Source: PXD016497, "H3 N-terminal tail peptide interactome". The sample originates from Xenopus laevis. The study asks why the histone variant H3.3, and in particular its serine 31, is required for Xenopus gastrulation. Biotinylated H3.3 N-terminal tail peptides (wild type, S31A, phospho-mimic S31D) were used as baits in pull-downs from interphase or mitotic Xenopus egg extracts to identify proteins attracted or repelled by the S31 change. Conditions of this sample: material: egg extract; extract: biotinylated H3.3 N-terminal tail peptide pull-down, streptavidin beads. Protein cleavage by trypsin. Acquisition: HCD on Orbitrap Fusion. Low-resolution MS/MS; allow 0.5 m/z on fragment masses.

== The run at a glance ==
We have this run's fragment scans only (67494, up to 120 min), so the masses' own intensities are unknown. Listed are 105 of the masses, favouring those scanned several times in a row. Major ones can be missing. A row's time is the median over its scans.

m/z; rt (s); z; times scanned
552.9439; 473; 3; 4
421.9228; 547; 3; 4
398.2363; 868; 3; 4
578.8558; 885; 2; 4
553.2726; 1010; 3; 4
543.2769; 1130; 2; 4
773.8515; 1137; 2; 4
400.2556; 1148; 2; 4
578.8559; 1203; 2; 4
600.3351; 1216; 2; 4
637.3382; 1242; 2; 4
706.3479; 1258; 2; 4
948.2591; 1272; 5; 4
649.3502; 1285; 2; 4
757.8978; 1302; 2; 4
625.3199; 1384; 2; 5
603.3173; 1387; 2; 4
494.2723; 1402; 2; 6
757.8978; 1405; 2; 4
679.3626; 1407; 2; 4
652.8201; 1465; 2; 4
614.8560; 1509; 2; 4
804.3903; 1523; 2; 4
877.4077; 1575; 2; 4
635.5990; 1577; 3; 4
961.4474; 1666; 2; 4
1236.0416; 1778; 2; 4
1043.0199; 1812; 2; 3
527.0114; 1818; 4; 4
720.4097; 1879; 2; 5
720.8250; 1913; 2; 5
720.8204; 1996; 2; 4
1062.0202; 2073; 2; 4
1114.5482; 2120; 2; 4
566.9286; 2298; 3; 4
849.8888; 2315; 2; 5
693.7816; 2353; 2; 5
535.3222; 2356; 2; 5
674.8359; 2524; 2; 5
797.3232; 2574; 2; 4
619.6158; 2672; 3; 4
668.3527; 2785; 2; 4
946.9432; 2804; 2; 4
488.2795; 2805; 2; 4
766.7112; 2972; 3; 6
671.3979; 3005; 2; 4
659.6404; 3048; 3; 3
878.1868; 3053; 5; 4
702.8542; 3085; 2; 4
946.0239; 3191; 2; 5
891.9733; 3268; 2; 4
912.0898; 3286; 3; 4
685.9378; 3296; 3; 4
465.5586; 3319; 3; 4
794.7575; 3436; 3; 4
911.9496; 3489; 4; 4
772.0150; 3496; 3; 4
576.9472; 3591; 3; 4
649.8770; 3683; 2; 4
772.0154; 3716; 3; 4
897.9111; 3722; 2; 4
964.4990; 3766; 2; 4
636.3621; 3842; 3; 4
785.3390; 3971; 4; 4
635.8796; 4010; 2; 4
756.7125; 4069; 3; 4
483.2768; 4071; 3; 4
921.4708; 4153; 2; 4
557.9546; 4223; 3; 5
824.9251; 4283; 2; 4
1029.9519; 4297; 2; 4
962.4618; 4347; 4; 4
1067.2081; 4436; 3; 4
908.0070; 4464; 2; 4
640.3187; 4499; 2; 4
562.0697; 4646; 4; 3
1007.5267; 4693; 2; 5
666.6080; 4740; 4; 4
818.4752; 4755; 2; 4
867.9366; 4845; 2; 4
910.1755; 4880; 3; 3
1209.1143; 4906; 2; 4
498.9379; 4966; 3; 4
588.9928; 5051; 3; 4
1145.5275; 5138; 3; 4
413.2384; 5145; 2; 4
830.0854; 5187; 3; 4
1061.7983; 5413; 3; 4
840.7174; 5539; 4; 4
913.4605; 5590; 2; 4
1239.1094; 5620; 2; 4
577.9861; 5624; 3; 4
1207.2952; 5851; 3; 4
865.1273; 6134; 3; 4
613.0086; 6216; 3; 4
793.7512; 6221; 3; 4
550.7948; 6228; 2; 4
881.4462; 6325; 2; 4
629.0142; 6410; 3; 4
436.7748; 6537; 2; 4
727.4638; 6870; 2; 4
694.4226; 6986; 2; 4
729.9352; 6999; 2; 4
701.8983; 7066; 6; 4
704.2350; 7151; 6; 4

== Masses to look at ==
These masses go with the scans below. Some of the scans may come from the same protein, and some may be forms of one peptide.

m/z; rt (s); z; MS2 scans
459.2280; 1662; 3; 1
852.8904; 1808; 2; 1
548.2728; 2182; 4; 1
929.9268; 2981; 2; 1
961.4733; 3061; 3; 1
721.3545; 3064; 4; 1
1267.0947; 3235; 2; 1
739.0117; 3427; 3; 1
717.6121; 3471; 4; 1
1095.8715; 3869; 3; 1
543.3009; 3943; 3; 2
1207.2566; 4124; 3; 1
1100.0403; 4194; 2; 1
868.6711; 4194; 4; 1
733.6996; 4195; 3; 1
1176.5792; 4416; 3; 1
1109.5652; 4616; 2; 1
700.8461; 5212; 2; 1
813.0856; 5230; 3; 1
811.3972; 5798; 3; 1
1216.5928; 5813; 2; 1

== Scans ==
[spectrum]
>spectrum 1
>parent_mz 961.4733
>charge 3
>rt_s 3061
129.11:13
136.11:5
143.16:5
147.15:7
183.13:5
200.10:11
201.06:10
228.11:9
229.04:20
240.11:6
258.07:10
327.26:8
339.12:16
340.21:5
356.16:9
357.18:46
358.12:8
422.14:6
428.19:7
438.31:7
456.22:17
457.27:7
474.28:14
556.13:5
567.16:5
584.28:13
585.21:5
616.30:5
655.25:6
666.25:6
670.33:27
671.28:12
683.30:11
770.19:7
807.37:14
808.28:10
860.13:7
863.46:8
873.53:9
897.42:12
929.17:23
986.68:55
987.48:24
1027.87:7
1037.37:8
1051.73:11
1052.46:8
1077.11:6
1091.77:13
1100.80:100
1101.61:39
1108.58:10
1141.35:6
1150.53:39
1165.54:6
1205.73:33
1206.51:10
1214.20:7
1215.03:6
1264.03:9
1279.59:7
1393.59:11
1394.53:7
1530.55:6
Peptide: VEQVQVPMPEHSELEIDDHPVAQQK
Confidence in the match: 99%
Source protein: Uncharacterized protein LOC735156 isoform X1 (dlgap5.L, A0A8J1LF02)
Assigned peaks: y1 (147.15), b2 (229.04), y2-NH3 (258.07), b3-H2O (339.12), b3 (357.18), b3 iso1 (358.12), a4 (428.19), b4-H2O (438.31), b4 or y4-H2O (456.22), y4 (474.28), b5-NH3 (567.16), b5 (584.28), b5 iso1 (585.21), a6 (655.25), b6-NH3 (666.25), y6 (670.33), y6 iso1 (671.28), b6 (683.30), y7 (807.37), y15++ (873.53), y17++ (986.68), y9 (1037.37), y18++ (1051.73), y19++ (1100.80), y10 (1150.53), y21++ (1214.20), y22++ (1264.03), y11 (1279.59)

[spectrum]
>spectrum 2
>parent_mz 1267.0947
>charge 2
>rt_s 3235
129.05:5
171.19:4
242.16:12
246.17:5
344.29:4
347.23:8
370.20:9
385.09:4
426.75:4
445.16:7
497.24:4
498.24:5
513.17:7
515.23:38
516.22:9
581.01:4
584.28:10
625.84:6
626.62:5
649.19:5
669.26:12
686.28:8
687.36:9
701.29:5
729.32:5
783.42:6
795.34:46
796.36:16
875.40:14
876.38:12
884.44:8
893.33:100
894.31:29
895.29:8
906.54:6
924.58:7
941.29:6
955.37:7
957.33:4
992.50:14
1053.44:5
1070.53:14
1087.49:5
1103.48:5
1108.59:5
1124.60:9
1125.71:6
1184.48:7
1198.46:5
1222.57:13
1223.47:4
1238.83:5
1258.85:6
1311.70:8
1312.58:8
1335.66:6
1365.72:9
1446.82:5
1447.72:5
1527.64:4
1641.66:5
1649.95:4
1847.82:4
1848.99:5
Peptide: IQQSDNPTGEQITEVPNS[Phospho]PATVK
Confidence in the match: 98%
Source protein: Uncharacterized protein LOC735156 isoform X1 (dlgap5.L, A0A8J1LF02)
Assigned peaks: y1-H2O (129.05), b2 (242.16), y2 (246.17), y3 (347.23), b3 (370.20), y5-H2O (497.24), y5-NH3 (498.24), y5 (515.23), y5 iso1 (516.22), y6-H3PO4 (584.28), b6-NH3 (669.26), b6 (686.28), b7 (783.42), y8-H3PO4 (795.34), y7 (796.36), y8-H2O (875.40), b8 (884.44), y8 (893.33), y8 iso1 (894.31), b9 (941.29), y9 (992.50), b10-NH3 (1053.44), b10 (1070.53), y10-H2O (1103.48), y11-H3PO4 (1124.60), y11-H3PO4 iso1 (1125.71), b11 (1198.46), y11 (1222.57), y11 iso1 (1223.47), b12 (1311.70), b12 iso1 (1312.58), y12 (1335.66), y13-H3PO4 (1365.72), y13-NH3 (1446.82), y13-NH3 iso1 (1447.72), y17 (1847.82), y17 iso1 (1848.99)

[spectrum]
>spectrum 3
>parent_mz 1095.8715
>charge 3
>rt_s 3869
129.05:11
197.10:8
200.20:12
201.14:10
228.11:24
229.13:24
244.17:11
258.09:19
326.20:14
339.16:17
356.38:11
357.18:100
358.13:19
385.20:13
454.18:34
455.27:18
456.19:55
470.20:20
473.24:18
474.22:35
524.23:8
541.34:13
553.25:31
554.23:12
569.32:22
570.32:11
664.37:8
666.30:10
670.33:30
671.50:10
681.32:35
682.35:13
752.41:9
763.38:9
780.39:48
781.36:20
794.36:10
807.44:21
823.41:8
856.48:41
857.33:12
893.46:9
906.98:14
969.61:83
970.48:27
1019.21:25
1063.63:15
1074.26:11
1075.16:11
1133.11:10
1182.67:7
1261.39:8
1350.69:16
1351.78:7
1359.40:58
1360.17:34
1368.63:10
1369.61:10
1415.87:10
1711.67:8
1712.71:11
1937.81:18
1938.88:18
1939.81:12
Peptide: VEQVLPVEQVQVPEPESSEMEDHPVAQQK
Confidence in the match: 90%
Source protein: Uncharacterized protein LOC735156 isoform X1 (dlgap5.L, A0A8J1LF02)
Assigned peaks: y1-H2O (129.05), b2 (229.13), y2-NH3 (258.09), b3-H2O (339.16), b3 (357.18), b3 iso1 (358.13), y3-H2O (385.20), b4 (456.19), y4 (474.22), a5 (541.34), b5 (569.32), b5 iso1 (570.32), b6 (666.30), y6 (670.33), y6 iso1 (671.50), y7 (807.44), y15++ (856.48), y17++ (969.61), y18++ (1019.21), y22++ (1261.39), y24++ (1359.40), y25++ (1415.87), y15 (1711.67), y17 (1937.81), y17 iso1 (1938.88)

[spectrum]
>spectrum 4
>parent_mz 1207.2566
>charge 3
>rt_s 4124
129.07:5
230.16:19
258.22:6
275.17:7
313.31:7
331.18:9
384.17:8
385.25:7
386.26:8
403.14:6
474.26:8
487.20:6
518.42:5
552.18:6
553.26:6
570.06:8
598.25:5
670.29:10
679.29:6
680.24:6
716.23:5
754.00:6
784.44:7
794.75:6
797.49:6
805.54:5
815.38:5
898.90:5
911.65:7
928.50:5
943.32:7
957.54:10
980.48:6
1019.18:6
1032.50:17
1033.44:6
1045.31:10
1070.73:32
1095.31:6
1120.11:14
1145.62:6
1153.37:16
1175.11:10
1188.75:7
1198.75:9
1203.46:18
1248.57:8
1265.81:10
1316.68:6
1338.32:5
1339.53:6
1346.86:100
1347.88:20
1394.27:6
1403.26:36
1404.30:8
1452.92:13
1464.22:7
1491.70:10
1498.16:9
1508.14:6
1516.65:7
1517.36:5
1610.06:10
Peptide: TQTAGEQVLPVEQVPEPERSELGMDDNPVAQQK
Confidence in the match: 99%
Source protein: Uncharacterized protein LOC735156 isoform X1 (dlgap5.L, A0A8J1LF02)
Assigned peaks: y1-H2O (129.07), b2 (230.16), y2-NH3 (258.22), y2 (275.17), b3 (331.18), b4-H2O (384.17), y3-NH3 (386.26), y3 (403.14), y4 (474.26), y6 (670.29), b7 (716.23), y7 (784.44), b8-H2O (797.49), b8 (815.38), b9 (928.50), y17++ (957.54), b19++ (1045.31), y19++ (1070.73), y20++ (1120.11), y10 (1145.62), b21++ (1153.37), y21-H2O++ (1175.11), y22++ (1248.57), y24++ (1346.86), y25-H2O++ (1394.27), y25++ (1403.26), y26++ (1452.92), y27++ (1516.65), y29++ (1610.06)

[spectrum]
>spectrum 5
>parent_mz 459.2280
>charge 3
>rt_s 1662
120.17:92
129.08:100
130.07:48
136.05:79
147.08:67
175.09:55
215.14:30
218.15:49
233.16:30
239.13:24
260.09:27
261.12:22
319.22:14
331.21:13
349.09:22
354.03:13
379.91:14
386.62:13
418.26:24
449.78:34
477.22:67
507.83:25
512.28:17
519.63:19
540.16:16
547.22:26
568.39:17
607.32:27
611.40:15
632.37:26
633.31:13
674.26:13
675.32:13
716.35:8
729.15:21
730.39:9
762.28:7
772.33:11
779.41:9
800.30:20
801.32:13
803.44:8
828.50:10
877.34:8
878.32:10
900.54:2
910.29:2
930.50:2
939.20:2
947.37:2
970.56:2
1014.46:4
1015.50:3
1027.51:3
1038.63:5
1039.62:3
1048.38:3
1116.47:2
Peptide: FLTHDDAVGAMAK
Confidence in the match: 99%
Source protein: G-rich sequence factor 1 isoform X1 (grsf1.L, A0A8J1LUL8)
Assigned peaks: immonium F (120.17), y1-H2O (129.08), y1 (147.08), y3++ (175.09), y2 (218.15), a2 (233.16), y5++ (239.13), y3-H2O (331.21), y3 (349.09), y5 (477.22), y10++ (507.83), b6 (729.15), y8 (762.28), b7 (800.30), b7 iso1 (801.32), y9 (877.34), y10 (1014.46), b10 (1027.51)

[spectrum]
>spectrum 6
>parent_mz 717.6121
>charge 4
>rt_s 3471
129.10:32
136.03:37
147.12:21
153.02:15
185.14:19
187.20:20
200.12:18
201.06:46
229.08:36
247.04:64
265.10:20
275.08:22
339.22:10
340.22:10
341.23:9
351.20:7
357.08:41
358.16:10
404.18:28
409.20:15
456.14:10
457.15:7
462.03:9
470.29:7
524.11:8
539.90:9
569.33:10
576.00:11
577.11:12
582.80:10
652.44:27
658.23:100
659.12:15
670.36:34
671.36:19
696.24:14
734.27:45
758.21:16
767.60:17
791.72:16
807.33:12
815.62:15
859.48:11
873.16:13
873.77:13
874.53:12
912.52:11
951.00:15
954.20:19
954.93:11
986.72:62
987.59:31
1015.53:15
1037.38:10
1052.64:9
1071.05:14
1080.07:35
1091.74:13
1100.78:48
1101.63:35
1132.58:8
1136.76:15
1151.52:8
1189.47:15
Peptide: VEQVLVPMPEHSELEIDDHPVAQQK
Confidence in the match: 99%
Source protein: Uncharacterized protein LOC735156 isoform X1 (dlgap5.L, A0A8J1LF02)
Assigned peaks: y1-H2O (129.10), y1 (147.12), a2 (201.06), b2 (229.08), y2 (275.08), b3-H2O (339.22), b3 (357.08), b3 iso1 (358.16), y7++ (404.18), b4 or y4-H2O (456.14), b5 (569.33), y10++ (576.00), y15+++ (582.80), y17+++ (658.23), y6 (670.36), y6 iso1 (671.36), y19+++ (734.27), y7 (807.33), b15++ (859.48), y17++ (986.72), y9 (1037.38), y19++ (1100.78), y10-H2O (1132.58)

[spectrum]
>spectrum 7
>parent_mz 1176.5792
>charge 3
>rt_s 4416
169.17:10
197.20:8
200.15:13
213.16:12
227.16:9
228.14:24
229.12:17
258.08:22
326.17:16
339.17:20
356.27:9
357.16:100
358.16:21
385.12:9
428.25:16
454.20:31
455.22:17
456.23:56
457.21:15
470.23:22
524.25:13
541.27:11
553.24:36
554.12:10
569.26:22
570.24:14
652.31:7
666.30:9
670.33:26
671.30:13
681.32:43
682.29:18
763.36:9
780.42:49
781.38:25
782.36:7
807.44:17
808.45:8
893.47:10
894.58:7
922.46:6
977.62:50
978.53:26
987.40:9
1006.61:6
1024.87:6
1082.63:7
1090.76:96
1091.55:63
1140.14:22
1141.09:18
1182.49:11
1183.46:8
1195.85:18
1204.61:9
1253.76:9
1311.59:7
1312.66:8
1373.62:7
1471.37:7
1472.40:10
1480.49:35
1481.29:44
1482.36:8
Peptide: VEQVLPVEQVQVPEPESSELEMEDHPVAQQK
Confidence in the match: 99%
Source protein: Uncharacterized protein LOC735156 isoform X1 (dlgap5.L, A0A8J1LF02)
Assigned peaks: y2-NH3 (258.08), b3-H2O (339.17), b3 (357.16), b3 iso1 (358.16), y3-H2O (385.12), a4 (428.25), b4 (456.23), b4 iso1 (457.21), a5 (541.27), b5 (569.26), b6 (666.30), y6 (670.33), y6 iso1 (671.30), y7 (807.44), y7 iso1 (808.45), y8 (922.46), y17++ (977.62), y26+++ (987.40), y27+++ (1024.87), y19++ (1090.76), y20++ (1140.14), y10 (1182.49), y10 iso1 (1183.46), y22++ (1253.76), y11 (1311.59), y26-H2O++ (1471.37), y26++ (1480.49)

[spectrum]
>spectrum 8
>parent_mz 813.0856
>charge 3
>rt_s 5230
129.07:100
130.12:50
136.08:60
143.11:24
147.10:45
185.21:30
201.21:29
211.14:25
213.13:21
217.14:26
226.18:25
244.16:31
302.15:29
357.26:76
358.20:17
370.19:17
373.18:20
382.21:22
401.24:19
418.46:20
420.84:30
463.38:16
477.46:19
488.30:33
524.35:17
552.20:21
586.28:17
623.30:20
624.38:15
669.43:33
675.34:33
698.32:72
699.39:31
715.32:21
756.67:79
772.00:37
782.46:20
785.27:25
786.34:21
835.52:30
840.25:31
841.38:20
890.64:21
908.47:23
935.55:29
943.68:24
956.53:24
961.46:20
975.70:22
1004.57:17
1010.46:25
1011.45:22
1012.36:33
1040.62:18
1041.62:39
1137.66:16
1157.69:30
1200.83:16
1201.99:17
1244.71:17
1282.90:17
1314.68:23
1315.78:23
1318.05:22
Peptide: GLPFHASGQDIANFFHPIMPLK
Confidence in the match: 99%
Source protein: G-rich sequence factor 1 isoform X1 (grsf1.L, A0A8J1LUL8)
Assigned peaks: y1-H2O (129.07), a2 (143.11), y1 (147.10), y3 (357.26), y3 iso1 (358.20), y7++ (418.46), y4 (488.30), a5 (524.35), b5 (552.20), b6 (623.30), y18+++ (675.34), y6 (698.32), y6 iso1 (699.39), y20+++ (756.67), y13++ (772.00), y7 (835.52), y17++ (943.68), b18++ (975.70), b10 (1010.46), y18++ (1012.36), y11 (1314.68), y11 iso1 (1315.78)

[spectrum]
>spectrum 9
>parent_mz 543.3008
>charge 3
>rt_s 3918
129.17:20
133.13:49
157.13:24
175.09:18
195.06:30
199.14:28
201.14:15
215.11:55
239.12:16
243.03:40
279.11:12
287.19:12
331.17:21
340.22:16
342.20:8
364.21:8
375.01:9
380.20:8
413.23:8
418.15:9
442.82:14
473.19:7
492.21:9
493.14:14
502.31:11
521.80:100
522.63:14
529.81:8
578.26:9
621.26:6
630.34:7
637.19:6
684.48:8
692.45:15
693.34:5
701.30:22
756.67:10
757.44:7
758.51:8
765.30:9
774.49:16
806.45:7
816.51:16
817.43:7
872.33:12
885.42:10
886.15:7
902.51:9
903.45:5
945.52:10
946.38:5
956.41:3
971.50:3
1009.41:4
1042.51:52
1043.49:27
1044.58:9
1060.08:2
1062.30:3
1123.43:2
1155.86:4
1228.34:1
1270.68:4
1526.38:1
Peptide: IELDIPEDAKDVIR at M+2
Confidence in the match: 99%
Source protein: Uncharacterized protein LOC735156 isoform X1 (dlgap5.L, A0A8J1LF02)
Assigned peaks: y1-H2O (157.13), y1 (175.09), a2 (215.11), b2 (243.03), y8++ (473.19), y4 (502.31), y9++ (521.80), y10++ (578.26), y5 (630.34), y12++ (692.45), y6 (701.30), y13++ (756.67), y7 (816.51), y7 iso1 (817.43), y8 (945.52), y8 iso1 (946.38), y9 (1042.51), y9 iso1 (1043.49), y11 (1270.68)

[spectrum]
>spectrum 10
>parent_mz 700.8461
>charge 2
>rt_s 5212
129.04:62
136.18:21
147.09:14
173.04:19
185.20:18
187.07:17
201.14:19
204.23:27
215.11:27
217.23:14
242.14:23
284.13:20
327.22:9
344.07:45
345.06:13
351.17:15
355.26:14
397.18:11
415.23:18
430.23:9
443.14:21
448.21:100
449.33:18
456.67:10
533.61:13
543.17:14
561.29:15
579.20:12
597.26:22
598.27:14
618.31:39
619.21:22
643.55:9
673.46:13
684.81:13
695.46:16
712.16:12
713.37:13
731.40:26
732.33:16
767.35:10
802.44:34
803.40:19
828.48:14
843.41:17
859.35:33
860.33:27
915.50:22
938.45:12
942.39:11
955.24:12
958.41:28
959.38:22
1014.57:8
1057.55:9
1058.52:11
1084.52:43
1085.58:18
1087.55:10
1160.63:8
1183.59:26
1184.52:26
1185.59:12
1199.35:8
Peptide: VDEVVFDAGFFR
Confidence in the match: 90%
Source protein: Uncharacterized protein LOC735156 isoform X1 (dlgap5.L, A0A8J1LF02)
Assigned peaks: a2 (187.07), b2 (215.11), b3 (344.07), a4 (415.23), y7++ (430.23), b4 (443.14), y5-H2O (579.20), y5 (597.26), y6 (712.16), y7 (859.35), y8 (958.41), y8 iso1 (959.38), y9 (1057.55)

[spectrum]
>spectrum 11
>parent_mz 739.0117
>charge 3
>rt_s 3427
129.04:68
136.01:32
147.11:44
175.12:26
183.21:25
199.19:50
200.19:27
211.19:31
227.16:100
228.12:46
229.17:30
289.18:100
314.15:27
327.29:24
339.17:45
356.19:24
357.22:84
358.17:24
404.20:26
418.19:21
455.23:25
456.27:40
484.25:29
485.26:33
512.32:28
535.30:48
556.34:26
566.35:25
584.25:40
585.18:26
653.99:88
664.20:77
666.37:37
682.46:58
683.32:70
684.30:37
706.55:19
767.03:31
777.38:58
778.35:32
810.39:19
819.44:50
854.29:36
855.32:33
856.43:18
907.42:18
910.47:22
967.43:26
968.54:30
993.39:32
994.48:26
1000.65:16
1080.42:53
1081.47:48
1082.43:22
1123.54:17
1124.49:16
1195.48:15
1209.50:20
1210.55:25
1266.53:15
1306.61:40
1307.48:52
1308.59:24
Peptide: VEQVQVPEPESSELEMDNR
Confidence in the match: 99%
Source protein: Uncharacterized protein LOC735156 isoform X1 (dlgap5.L, A0A8J1LF02)
Assigned peaks: y1 (175.12), y2 (289.18), b3-H2O (339.17), b3 (357.22), b3 iso1 (358.17), y3 (404.20), b8++ (455.23), b4 (456.27), y4 (535.30), a5 (556.34), b5-H2O (566.35), b5 (584.25), y11++ (653.99), y5 (664.20), b6-NH3 (666.37), b6 (683.32), b6 iso1 (684.30), y13++ (767.03), y6 (777.38), y6 iso1 (778.35), y8 (993.39), y9 (1080.42), y10 (1209.50), y11 (1306.61)

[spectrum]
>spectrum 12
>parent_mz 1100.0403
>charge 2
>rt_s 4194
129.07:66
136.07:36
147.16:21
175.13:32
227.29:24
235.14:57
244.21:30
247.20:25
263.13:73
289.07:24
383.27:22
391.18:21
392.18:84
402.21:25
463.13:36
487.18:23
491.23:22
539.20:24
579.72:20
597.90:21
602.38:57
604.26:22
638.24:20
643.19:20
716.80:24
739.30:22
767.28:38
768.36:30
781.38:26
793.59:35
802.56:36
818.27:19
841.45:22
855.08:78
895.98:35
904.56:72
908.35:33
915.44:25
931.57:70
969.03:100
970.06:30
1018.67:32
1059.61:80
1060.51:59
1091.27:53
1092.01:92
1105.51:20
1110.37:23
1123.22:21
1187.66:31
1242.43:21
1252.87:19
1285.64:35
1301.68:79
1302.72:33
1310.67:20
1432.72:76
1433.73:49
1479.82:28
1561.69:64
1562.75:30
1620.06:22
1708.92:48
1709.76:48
Peptide: YVEVFEMNQKEAESLLNR
Confidence in the match: 99%
Source protein: G-rich sequence factor 1 isoform X1 (grsf1.L, A0A8J1LUL8)
Assigned peaks: y1 (175.13), a2 (235.14), b2 (263.13), y2 (289.07), b3 (392.18), y3 (402.21), b4 (491.23), y5 (602.38), b5 (638.24), y12++ (716.80), a6 (739.30), b6 (767.28), y13++ (781.38), y7 (802.56), y14++ (855.08), y15++ (904.56), y8 (931.57), y16++ (969.03), y17++ (1018.67), y9 (1059.61), y9 iso1 (1060.51), parent-H2O++ (1091.27), parent-NH3++ (1092.01), y10 (1187.66), y11 (1301.68), y11 iso1 (1302.72), y12 (1432.72), y12 iso1 (1433.73), y13 (1561.69), y13 iso1 (1562.75), y14 (1708.92), y14 iso1 (1709.76)

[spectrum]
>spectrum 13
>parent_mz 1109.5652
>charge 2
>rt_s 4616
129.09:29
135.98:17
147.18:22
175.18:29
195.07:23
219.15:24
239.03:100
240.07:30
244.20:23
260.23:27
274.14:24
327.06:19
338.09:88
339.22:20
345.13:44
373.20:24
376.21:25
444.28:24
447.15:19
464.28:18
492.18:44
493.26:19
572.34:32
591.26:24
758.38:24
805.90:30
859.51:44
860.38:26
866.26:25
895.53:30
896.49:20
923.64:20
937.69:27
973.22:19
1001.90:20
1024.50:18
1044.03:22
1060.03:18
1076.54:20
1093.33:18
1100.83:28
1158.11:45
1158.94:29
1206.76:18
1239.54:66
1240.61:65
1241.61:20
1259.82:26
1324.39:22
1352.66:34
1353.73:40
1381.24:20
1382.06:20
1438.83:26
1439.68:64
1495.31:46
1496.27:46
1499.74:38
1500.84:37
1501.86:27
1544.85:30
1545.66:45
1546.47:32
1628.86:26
Peptide: SGEAFVQFLSQEHADQALLK
Confidence in the match: 99%
Source protein: G-rich sequence factor 1 isoform X1 (grsf1.L, A0A8J1LUL8)
Assigned peaks: y1-H2O (129.09), y1 (147.18), y2 (260.23), b3 (274.14), b4-H2O (327.06), b4 (345.13), y3 (373.20), y4 (444.28), a5 (464.28), b5 (492.18), b5 iso1 (493.26), y5 (572.34), b6 (591.26), y7 (758.38), b8 (866.26), y8 (895.53), y8 iso1 (896.49), b17++ (923.64), y16++ (937.69), y17++ (973.22), y9 (1024.50), parent-H2O++ (1100.83), y11 (1239.54), y11 iso1 (1240.61), y12 (1352.66), y13 (1499.74), y13 iso1 (1500.84)

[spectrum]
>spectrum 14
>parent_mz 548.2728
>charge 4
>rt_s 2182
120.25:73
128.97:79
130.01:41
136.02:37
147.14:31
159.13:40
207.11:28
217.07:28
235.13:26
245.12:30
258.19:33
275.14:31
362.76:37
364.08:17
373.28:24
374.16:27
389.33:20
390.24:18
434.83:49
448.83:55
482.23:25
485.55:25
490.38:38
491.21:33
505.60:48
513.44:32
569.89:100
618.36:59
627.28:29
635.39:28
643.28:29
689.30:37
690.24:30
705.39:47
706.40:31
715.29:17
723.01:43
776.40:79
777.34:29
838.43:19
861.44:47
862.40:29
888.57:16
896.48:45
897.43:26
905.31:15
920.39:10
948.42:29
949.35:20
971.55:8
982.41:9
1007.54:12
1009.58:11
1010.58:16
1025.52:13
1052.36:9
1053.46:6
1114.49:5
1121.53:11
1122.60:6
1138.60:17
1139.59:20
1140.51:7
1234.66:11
Peptide: DGKPRGDAVIEFESAEDVQK
Confidence in the match: 99%
Source protein: G-rich sequence factor 1 isoform X1 (grsf1.L, A0A8J1LUL8)
Assigned peaks: immonium F (120.25), y1 (147.14), y4++ (245.12), y2-NH3 (258.19), y2 (275.14), y3 (374.16), b9++ (448.83), b10++ (505.60), b11++ (569.89), y5 (618.36), b12++ (643.28), y6 (689.30), y7 (776.40), y7 iso1 (777.34), b9 (896.48), b9 iso1 (897.43), y8 (905.31), b10 or y18++ (1009.58), y9 (1052.36), y9 iso1 (1053.46), b11-NH3 (1121.53), b11-NH3 iso1 (1122.60), b11 (1138.60)

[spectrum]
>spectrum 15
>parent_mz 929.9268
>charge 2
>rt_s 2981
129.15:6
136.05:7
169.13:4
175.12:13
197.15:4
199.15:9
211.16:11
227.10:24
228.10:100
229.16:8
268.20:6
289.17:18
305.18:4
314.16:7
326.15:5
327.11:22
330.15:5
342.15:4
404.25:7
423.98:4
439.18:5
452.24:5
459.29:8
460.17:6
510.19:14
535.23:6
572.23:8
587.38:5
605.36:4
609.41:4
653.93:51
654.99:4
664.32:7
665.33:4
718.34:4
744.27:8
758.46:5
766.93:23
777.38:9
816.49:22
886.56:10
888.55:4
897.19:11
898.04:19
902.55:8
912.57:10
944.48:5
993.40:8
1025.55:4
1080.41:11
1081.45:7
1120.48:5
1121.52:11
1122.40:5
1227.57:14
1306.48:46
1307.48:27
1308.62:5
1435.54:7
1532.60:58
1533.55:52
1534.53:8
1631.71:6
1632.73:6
Against scan 11, this peptide measures about 356.17 Da lighter. Shared peaks include scan 11's y3, y5, y6, y8, y9, y11, y11++ and y13++. Shifted by that mass: that scan's b5 to 228.10 (b2 here), b6 to 327.11 (b3 here).
Peptide: VQVPEPESSELEMDNR
Confidence in the match: 99%
Source protein: Uncharacterized protein LOC735156 isoform X1 (dlgap5.L, A0A8J1LF02)
Assigned peaks: y1 (175.12), b2-NH3 (211.16), b2 (228.10), y2 (289.17), b3 (327.11), y3 (404.25), y10++ (605.36), y11++ (653.93), y5 (664.32), y5 iso1 (665.33), y12++ (718.34), y13++ (766.93), y6 (777.38), y14++ (816.49), y8 (993.40), y9 (1080.41), y9 iso1 (1081.45), y11 (1306.48), y11 iso1 (1307.48), y12 (1435.54), y13 (1532.60), y13 iso1 (1533.55), y14 (1631.71), y14 iso1 (1632.73)

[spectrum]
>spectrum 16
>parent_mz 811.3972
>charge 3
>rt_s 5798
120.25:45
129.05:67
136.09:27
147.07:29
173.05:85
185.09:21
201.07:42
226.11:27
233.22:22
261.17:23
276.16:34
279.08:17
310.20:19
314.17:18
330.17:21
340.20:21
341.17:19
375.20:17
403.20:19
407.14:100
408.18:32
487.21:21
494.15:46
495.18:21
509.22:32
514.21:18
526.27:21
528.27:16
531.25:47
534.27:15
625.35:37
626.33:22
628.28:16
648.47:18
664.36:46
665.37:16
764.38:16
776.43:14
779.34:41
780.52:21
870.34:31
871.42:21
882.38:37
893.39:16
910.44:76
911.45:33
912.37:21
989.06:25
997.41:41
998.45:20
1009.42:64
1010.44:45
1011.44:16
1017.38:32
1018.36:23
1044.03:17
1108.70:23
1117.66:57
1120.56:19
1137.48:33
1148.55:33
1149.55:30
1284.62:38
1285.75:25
Peptide: KPSFAPQNFMFQVMDGLSPYK
Confidence in the match: 99%
Source protein: Uncharacterized protein LOC735156 isoform X1 (dlgap5.L, A0A8J1LF02)
Assigned peaks: y1-H2O (129.05), immonium Y (136.09), y1 (147.07), b2 (226.11), y2 (310.20), y3 (407.14), y3 iso1 (408.18), y4 (494.15), b9++ (509.22), b5-NH3 (514.21), b5 (531.25), b6 (628.28), b11++ (648.47), y6 (664.36), y6 iso1 (665.37), y7 (779.34), y7 iso1 (780.52), b8 (870.34), b8 iso1 (871.42), y8-NH3 (893.39), y8 (910.44), y8 iso1 (911.45), y9 (1009.42), y9 iso1 (1010.44), b9 (1017.38), b9 iso1 (1018.36), y10 (1137.48), b10 (1148.55), b10 iso1 (1149.55), y11 (1284.62), y11 iso1 (1285.75)

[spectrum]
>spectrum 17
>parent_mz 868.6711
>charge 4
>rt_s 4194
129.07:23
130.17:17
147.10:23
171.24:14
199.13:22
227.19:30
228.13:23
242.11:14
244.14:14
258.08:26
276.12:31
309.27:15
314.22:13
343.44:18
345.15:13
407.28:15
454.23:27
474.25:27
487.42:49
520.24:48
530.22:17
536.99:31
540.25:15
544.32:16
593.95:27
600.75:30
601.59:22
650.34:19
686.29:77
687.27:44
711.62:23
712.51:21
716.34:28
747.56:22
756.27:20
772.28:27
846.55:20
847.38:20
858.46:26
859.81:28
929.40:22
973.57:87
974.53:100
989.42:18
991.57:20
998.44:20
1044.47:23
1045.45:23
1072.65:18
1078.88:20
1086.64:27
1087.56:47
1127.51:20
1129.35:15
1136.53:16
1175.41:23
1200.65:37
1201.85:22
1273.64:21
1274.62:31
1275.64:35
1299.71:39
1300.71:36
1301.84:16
Peptide: VAHVLPVEQVQVPEPESSELEMDDQPDAQQK
Confidence in the match: 99%
Source protein: Uncharacterized protein LOC735156 isoform X1 (dlgap5.L, A0A8J1LF02)
Assigned peaks: y1-H2O (129.07), y1 (147.10), y2-NH3 (258.08), b6++ (309.27), b4 (407.28), y4 (474.25), b9++ (487.42), b5 (520.24), b10++ (536.99), b11++ (600.75), b12++ (650.34), y6 (686.29), y6 iso1 (687.27), b7 (716.34), y8 (929.40), b9 (973.57), y9 (1044.47), b10 (1072.65), y20-H2O++ (1127.51), y20++ (1136.53), y10 (1175.41), b11 or y21++ (1200.65), b12 (1299.71), b12 iso1 (1300.71)

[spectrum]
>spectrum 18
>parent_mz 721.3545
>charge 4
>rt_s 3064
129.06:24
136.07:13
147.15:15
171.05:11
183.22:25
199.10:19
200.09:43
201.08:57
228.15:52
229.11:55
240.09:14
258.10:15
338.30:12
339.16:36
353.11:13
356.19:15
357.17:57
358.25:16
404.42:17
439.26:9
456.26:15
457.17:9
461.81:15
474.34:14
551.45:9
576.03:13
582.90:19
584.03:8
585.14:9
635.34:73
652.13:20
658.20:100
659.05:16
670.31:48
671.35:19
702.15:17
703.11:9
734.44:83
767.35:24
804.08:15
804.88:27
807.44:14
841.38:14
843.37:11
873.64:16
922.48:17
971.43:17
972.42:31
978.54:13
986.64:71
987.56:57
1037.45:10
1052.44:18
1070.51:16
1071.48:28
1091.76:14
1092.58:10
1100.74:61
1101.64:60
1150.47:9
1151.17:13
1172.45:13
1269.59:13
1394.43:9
The same neutral mass as scan 1, in a different charge state and at about the same time. Shared peaks include that scan's y1, y4, y6, y7, y9, y15++, y17++ and y19++.
Peptide: VEQVQVPMPEHSELEIDDHPVAQQK
Confidence in the match: 99%
Source protein: Uncharacterized protein LOC735156 isoform X1 (dlgap5.L, A0A8J1LF02)
Assigned peaks: y1-H2O (129.06), y1 (147.15), a2 (201.08), b2 (229.11), y2-NH3 (258.10), b3-H2O (339.16), b3 (357.17), b3 iso1 (358.25), y7++ (404.42), b4-NH3 (439.26), b4 or y4-H2O (456.26), y8++ (461.81), y4 (474.34), y10++ (576.03), y15+++ (582.90), y17+++ (658.20), y6 (670.31), y6 iso1 (671.35), y19+++ (734.44), y20+++ (767.35), y14++ (804.88), y7 (807.44), y15++ (873.64), y8 (922.48), y17++ (986.64), y9 (1037.45), y18++ (1052.44), y19++ (1100.74), y10 or y20++ (1150.47)

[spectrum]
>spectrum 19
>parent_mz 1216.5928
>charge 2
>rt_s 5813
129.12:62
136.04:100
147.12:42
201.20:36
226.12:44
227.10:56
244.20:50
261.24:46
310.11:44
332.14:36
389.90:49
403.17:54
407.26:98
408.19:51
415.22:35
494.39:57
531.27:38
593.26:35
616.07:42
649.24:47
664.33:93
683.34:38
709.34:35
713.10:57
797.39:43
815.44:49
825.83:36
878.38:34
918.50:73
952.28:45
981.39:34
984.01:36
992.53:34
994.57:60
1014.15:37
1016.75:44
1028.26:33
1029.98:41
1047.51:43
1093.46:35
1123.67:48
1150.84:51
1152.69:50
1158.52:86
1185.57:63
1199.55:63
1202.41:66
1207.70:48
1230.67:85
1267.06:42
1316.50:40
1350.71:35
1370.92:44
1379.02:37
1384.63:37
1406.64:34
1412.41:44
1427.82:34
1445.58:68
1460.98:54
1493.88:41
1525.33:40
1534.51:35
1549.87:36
Same neutral mass as scan 16, at another charge and at about the same time. Recurring here: scan 16's b2, b5, y1, y2, y3, y4 and y6.
Peptide: KPSFAPQNFMFQVMDGLSPYK
Confidence in the match: 90%
Source protein: Uncharacterized protein LOC735156 isoform X1 (dlgap5.L, A0A8J1LF02)
Assigned peaks: y1-H2O (129.12), immonium Y (136.04), y1 (147.12), b2 (226.12), y2 (310.11), y3 (407.26), y4 (494.39), b5 (531.27), y6 (664.33), y20++ (1152.69), parent-H2O++ (1207.70)

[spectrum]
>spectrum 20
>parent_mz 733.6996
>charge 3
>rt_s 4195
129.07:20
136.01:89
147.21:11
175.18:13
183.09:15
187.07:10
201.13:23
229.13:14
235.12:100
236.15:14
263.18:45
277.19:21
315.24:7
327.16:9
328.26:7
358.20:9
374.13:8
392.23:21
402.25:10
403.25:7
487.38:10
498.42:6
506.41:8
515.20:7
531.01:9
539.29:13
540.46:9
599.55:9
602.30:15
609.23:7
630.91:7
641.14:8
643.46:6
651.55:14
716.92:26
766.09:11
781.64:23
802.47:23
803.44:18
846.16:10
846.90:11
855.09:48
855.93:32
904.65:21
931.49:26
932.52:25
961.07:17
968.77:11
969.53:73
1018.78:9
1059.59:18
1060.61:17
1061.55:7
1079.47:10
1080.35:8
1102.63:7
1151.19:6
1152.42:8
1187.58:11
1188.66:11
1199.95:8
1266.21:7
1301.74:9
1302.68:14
Same neutral mass as scan 12, at another charge and at about the same time. Shared peaks include that scan's y9, y10, y11, y12++, y13++, y14++, y15++ and y17++.
Peptide: YVEVFEMNQKEAESLLNR
Confidence in the match: 99%
Source protein: G-rich sequence factor 1 isoform X1 (grsf1.L, A0A8J1LUL8)
Assigned peaks: immonium Y (136.01), y1 (175.18), a2 (235.12), b2 (263.18), b3-H2O (374.13), b3 (392.23), y3 (402.25), y4-NH3 (498.42), y4 (515.20), y5 (602.30), y11++ (651.55), y12++ (716.92), y13++ (781.64), y7 (802.47), y14-H2O++ (846.16), y14++ (855.09), y15++ (904.65), y8 (931.49), y17++ (1018.78), y9 (1059.59), y10 (1187.58), y11 (1301.74)

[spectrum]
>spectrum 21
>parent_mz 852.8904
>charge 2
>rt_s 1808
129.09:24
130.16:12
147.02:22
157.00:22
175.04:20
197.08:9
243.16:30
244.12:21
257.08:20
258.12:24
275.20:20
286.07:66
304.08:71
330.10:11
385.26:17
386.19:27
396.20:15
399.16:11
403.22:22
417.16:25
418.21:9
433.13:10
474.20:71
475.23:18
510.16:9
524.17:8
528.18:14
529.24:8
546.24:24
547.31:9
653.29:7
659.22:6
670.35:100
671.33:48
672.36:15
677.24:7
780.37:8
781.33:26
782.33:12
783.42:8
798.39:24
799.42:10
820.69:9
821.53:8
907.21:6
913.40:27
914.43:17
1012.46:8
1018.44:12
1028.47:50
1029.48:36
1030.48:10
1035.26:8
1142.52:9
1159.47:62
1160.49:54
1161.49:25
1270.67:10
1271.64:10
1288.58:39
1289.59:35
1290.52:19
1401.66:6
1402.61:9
Peptide: SSELEMDDQPVAQQK
Confidence in the match: 99%
Source protein: Uncharacterized protein LOC735156 isoform X1 (dlgap5.L, A0A8J1LF02)
Assigned peaks: y1-H2O (129.09), a2 or y1 (147.02), b2-H2O (157.00), b2 (175.04), y2-H2O (257.08), y2-NH3 (258.12), y2 (275.20), b3-H2O (286.07), b3 (304.08), y3-H2O (385.26), y3-NH3 (386.19), b4-H2O (399.16), y3 (403.22), b4 (417.16), b4 iso1 (418.21), y4 (474.20), y4 iso1 (475.23), b5-H2O (528.18), b5 (546.24), b5 iso1 (547.31), y6-NH3 (653.29), b6-H2O (659.22), y6 (670.35), y6 iso1 (671.33), b6 (677.24), y7-H2O (780.37), y7 (798.39), y7 iso1 (799.42), b8 (907.21), y8 (913.40), y8 iso1 (914.43), y9 (1028.47), y9 iso1 (1029.48), b9 (1035.26), y10-NH3 (1142.52), y10 (1159.47), y10 iso1 (1160.49), y11 (1288.58), y11 iso1 (1289.59), y12 (1401.66), a13 (1402.61)

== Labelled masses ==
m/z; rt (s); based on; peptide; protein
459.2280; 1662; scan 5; FLTHDDAVGAMAK; grsf1.L
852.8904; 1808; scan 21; SSELEMDDQPVAQQK; dlgap5.L
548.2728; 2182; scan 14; DGKPRGDAVIEFESAEDVQK; grsf1.L
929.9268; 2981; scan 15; VQVPEPESSELEMDNR; dlgap5.L
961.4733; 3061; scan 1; VEQVQVPMPEHSELEIDDHPVAQQK; dlgap5.L
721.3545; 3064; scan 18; VEQVQVPMPEHSELEIDDHPVAQQK; dlgap5.L
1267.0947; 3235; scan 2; IQQSDNPTGEQITEVPNS[Phospho]PATVK; dlgap5.L
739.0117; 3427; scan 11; VEQVQVPEPESSELEMDNR; dlgap5.L
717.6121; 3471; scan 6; VEQVLVPMPEHSELEIDDHPVAQQK; dlgap5.L
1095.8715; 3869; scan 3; VEQVLPVEQVQVPEPESSEMEDHPVAQQK; dlgap5.L
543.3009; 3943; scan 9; IELDIPEDAKDVIR at M+2; dlgap5.L
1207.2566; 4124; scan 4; TQTAGEQVLPVEQVPEPERSELGMDDNPVAQQK; dlgap5.L
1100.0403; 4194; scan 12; YVEVFEMNQKEAESLLNR; grsf1.L
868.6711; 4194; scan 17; VAHVLPVEQVQVPEPESSELEMDDQPDAQQK; dlgap5.L
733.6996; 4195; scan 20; YVEVFEMNQKEAESLLNR; grsf1.L
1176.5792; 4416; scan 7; VEQVLPVEQVQVPEPESSELEMEDHPVAQQK; dlgap5.L
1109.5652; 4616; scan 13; SGEAFVQFLSQEHADQALLK; grsf1.L
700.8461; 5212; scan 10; VDEVVFDAGFFR; dlgap5.L
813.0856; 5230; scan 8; GLPFHASGQDIANFFHPIMPLK; grsf1.L
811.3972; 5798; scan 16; KPSFAPQNFMFQVMDGLSPYK; dlgap5.L
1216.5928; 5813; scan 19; KPSFAPQNFMFQVMDGLSPYK; dlgap5.L

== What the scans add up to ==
- Scans 1, 2, 3, 4, 6, 7, 9, 10, 11, 15, 16, 17, 18, 19 and 21: 13 peptides of Uncharacterized protein LOC735156 isoform X1 (dlgap5.L, A0A8J1LF02). These scans cover residues 293-313, 351-402, 440-464, 552-576, 662-707, 925-953, 985-1015, 1215-1228, 1359-1370 and 1399-1421 of its 1599 residues.
- Scans 5, 8, 12, 13, 14 and 20: 5 peptides of G-rich sequence factor 1 isoform X1 (grsf1.L, A0A8J1LUL8). These scans cover residues 189-208, 221-238, 307-326, 422-443 and 463-475 of its 496 residues.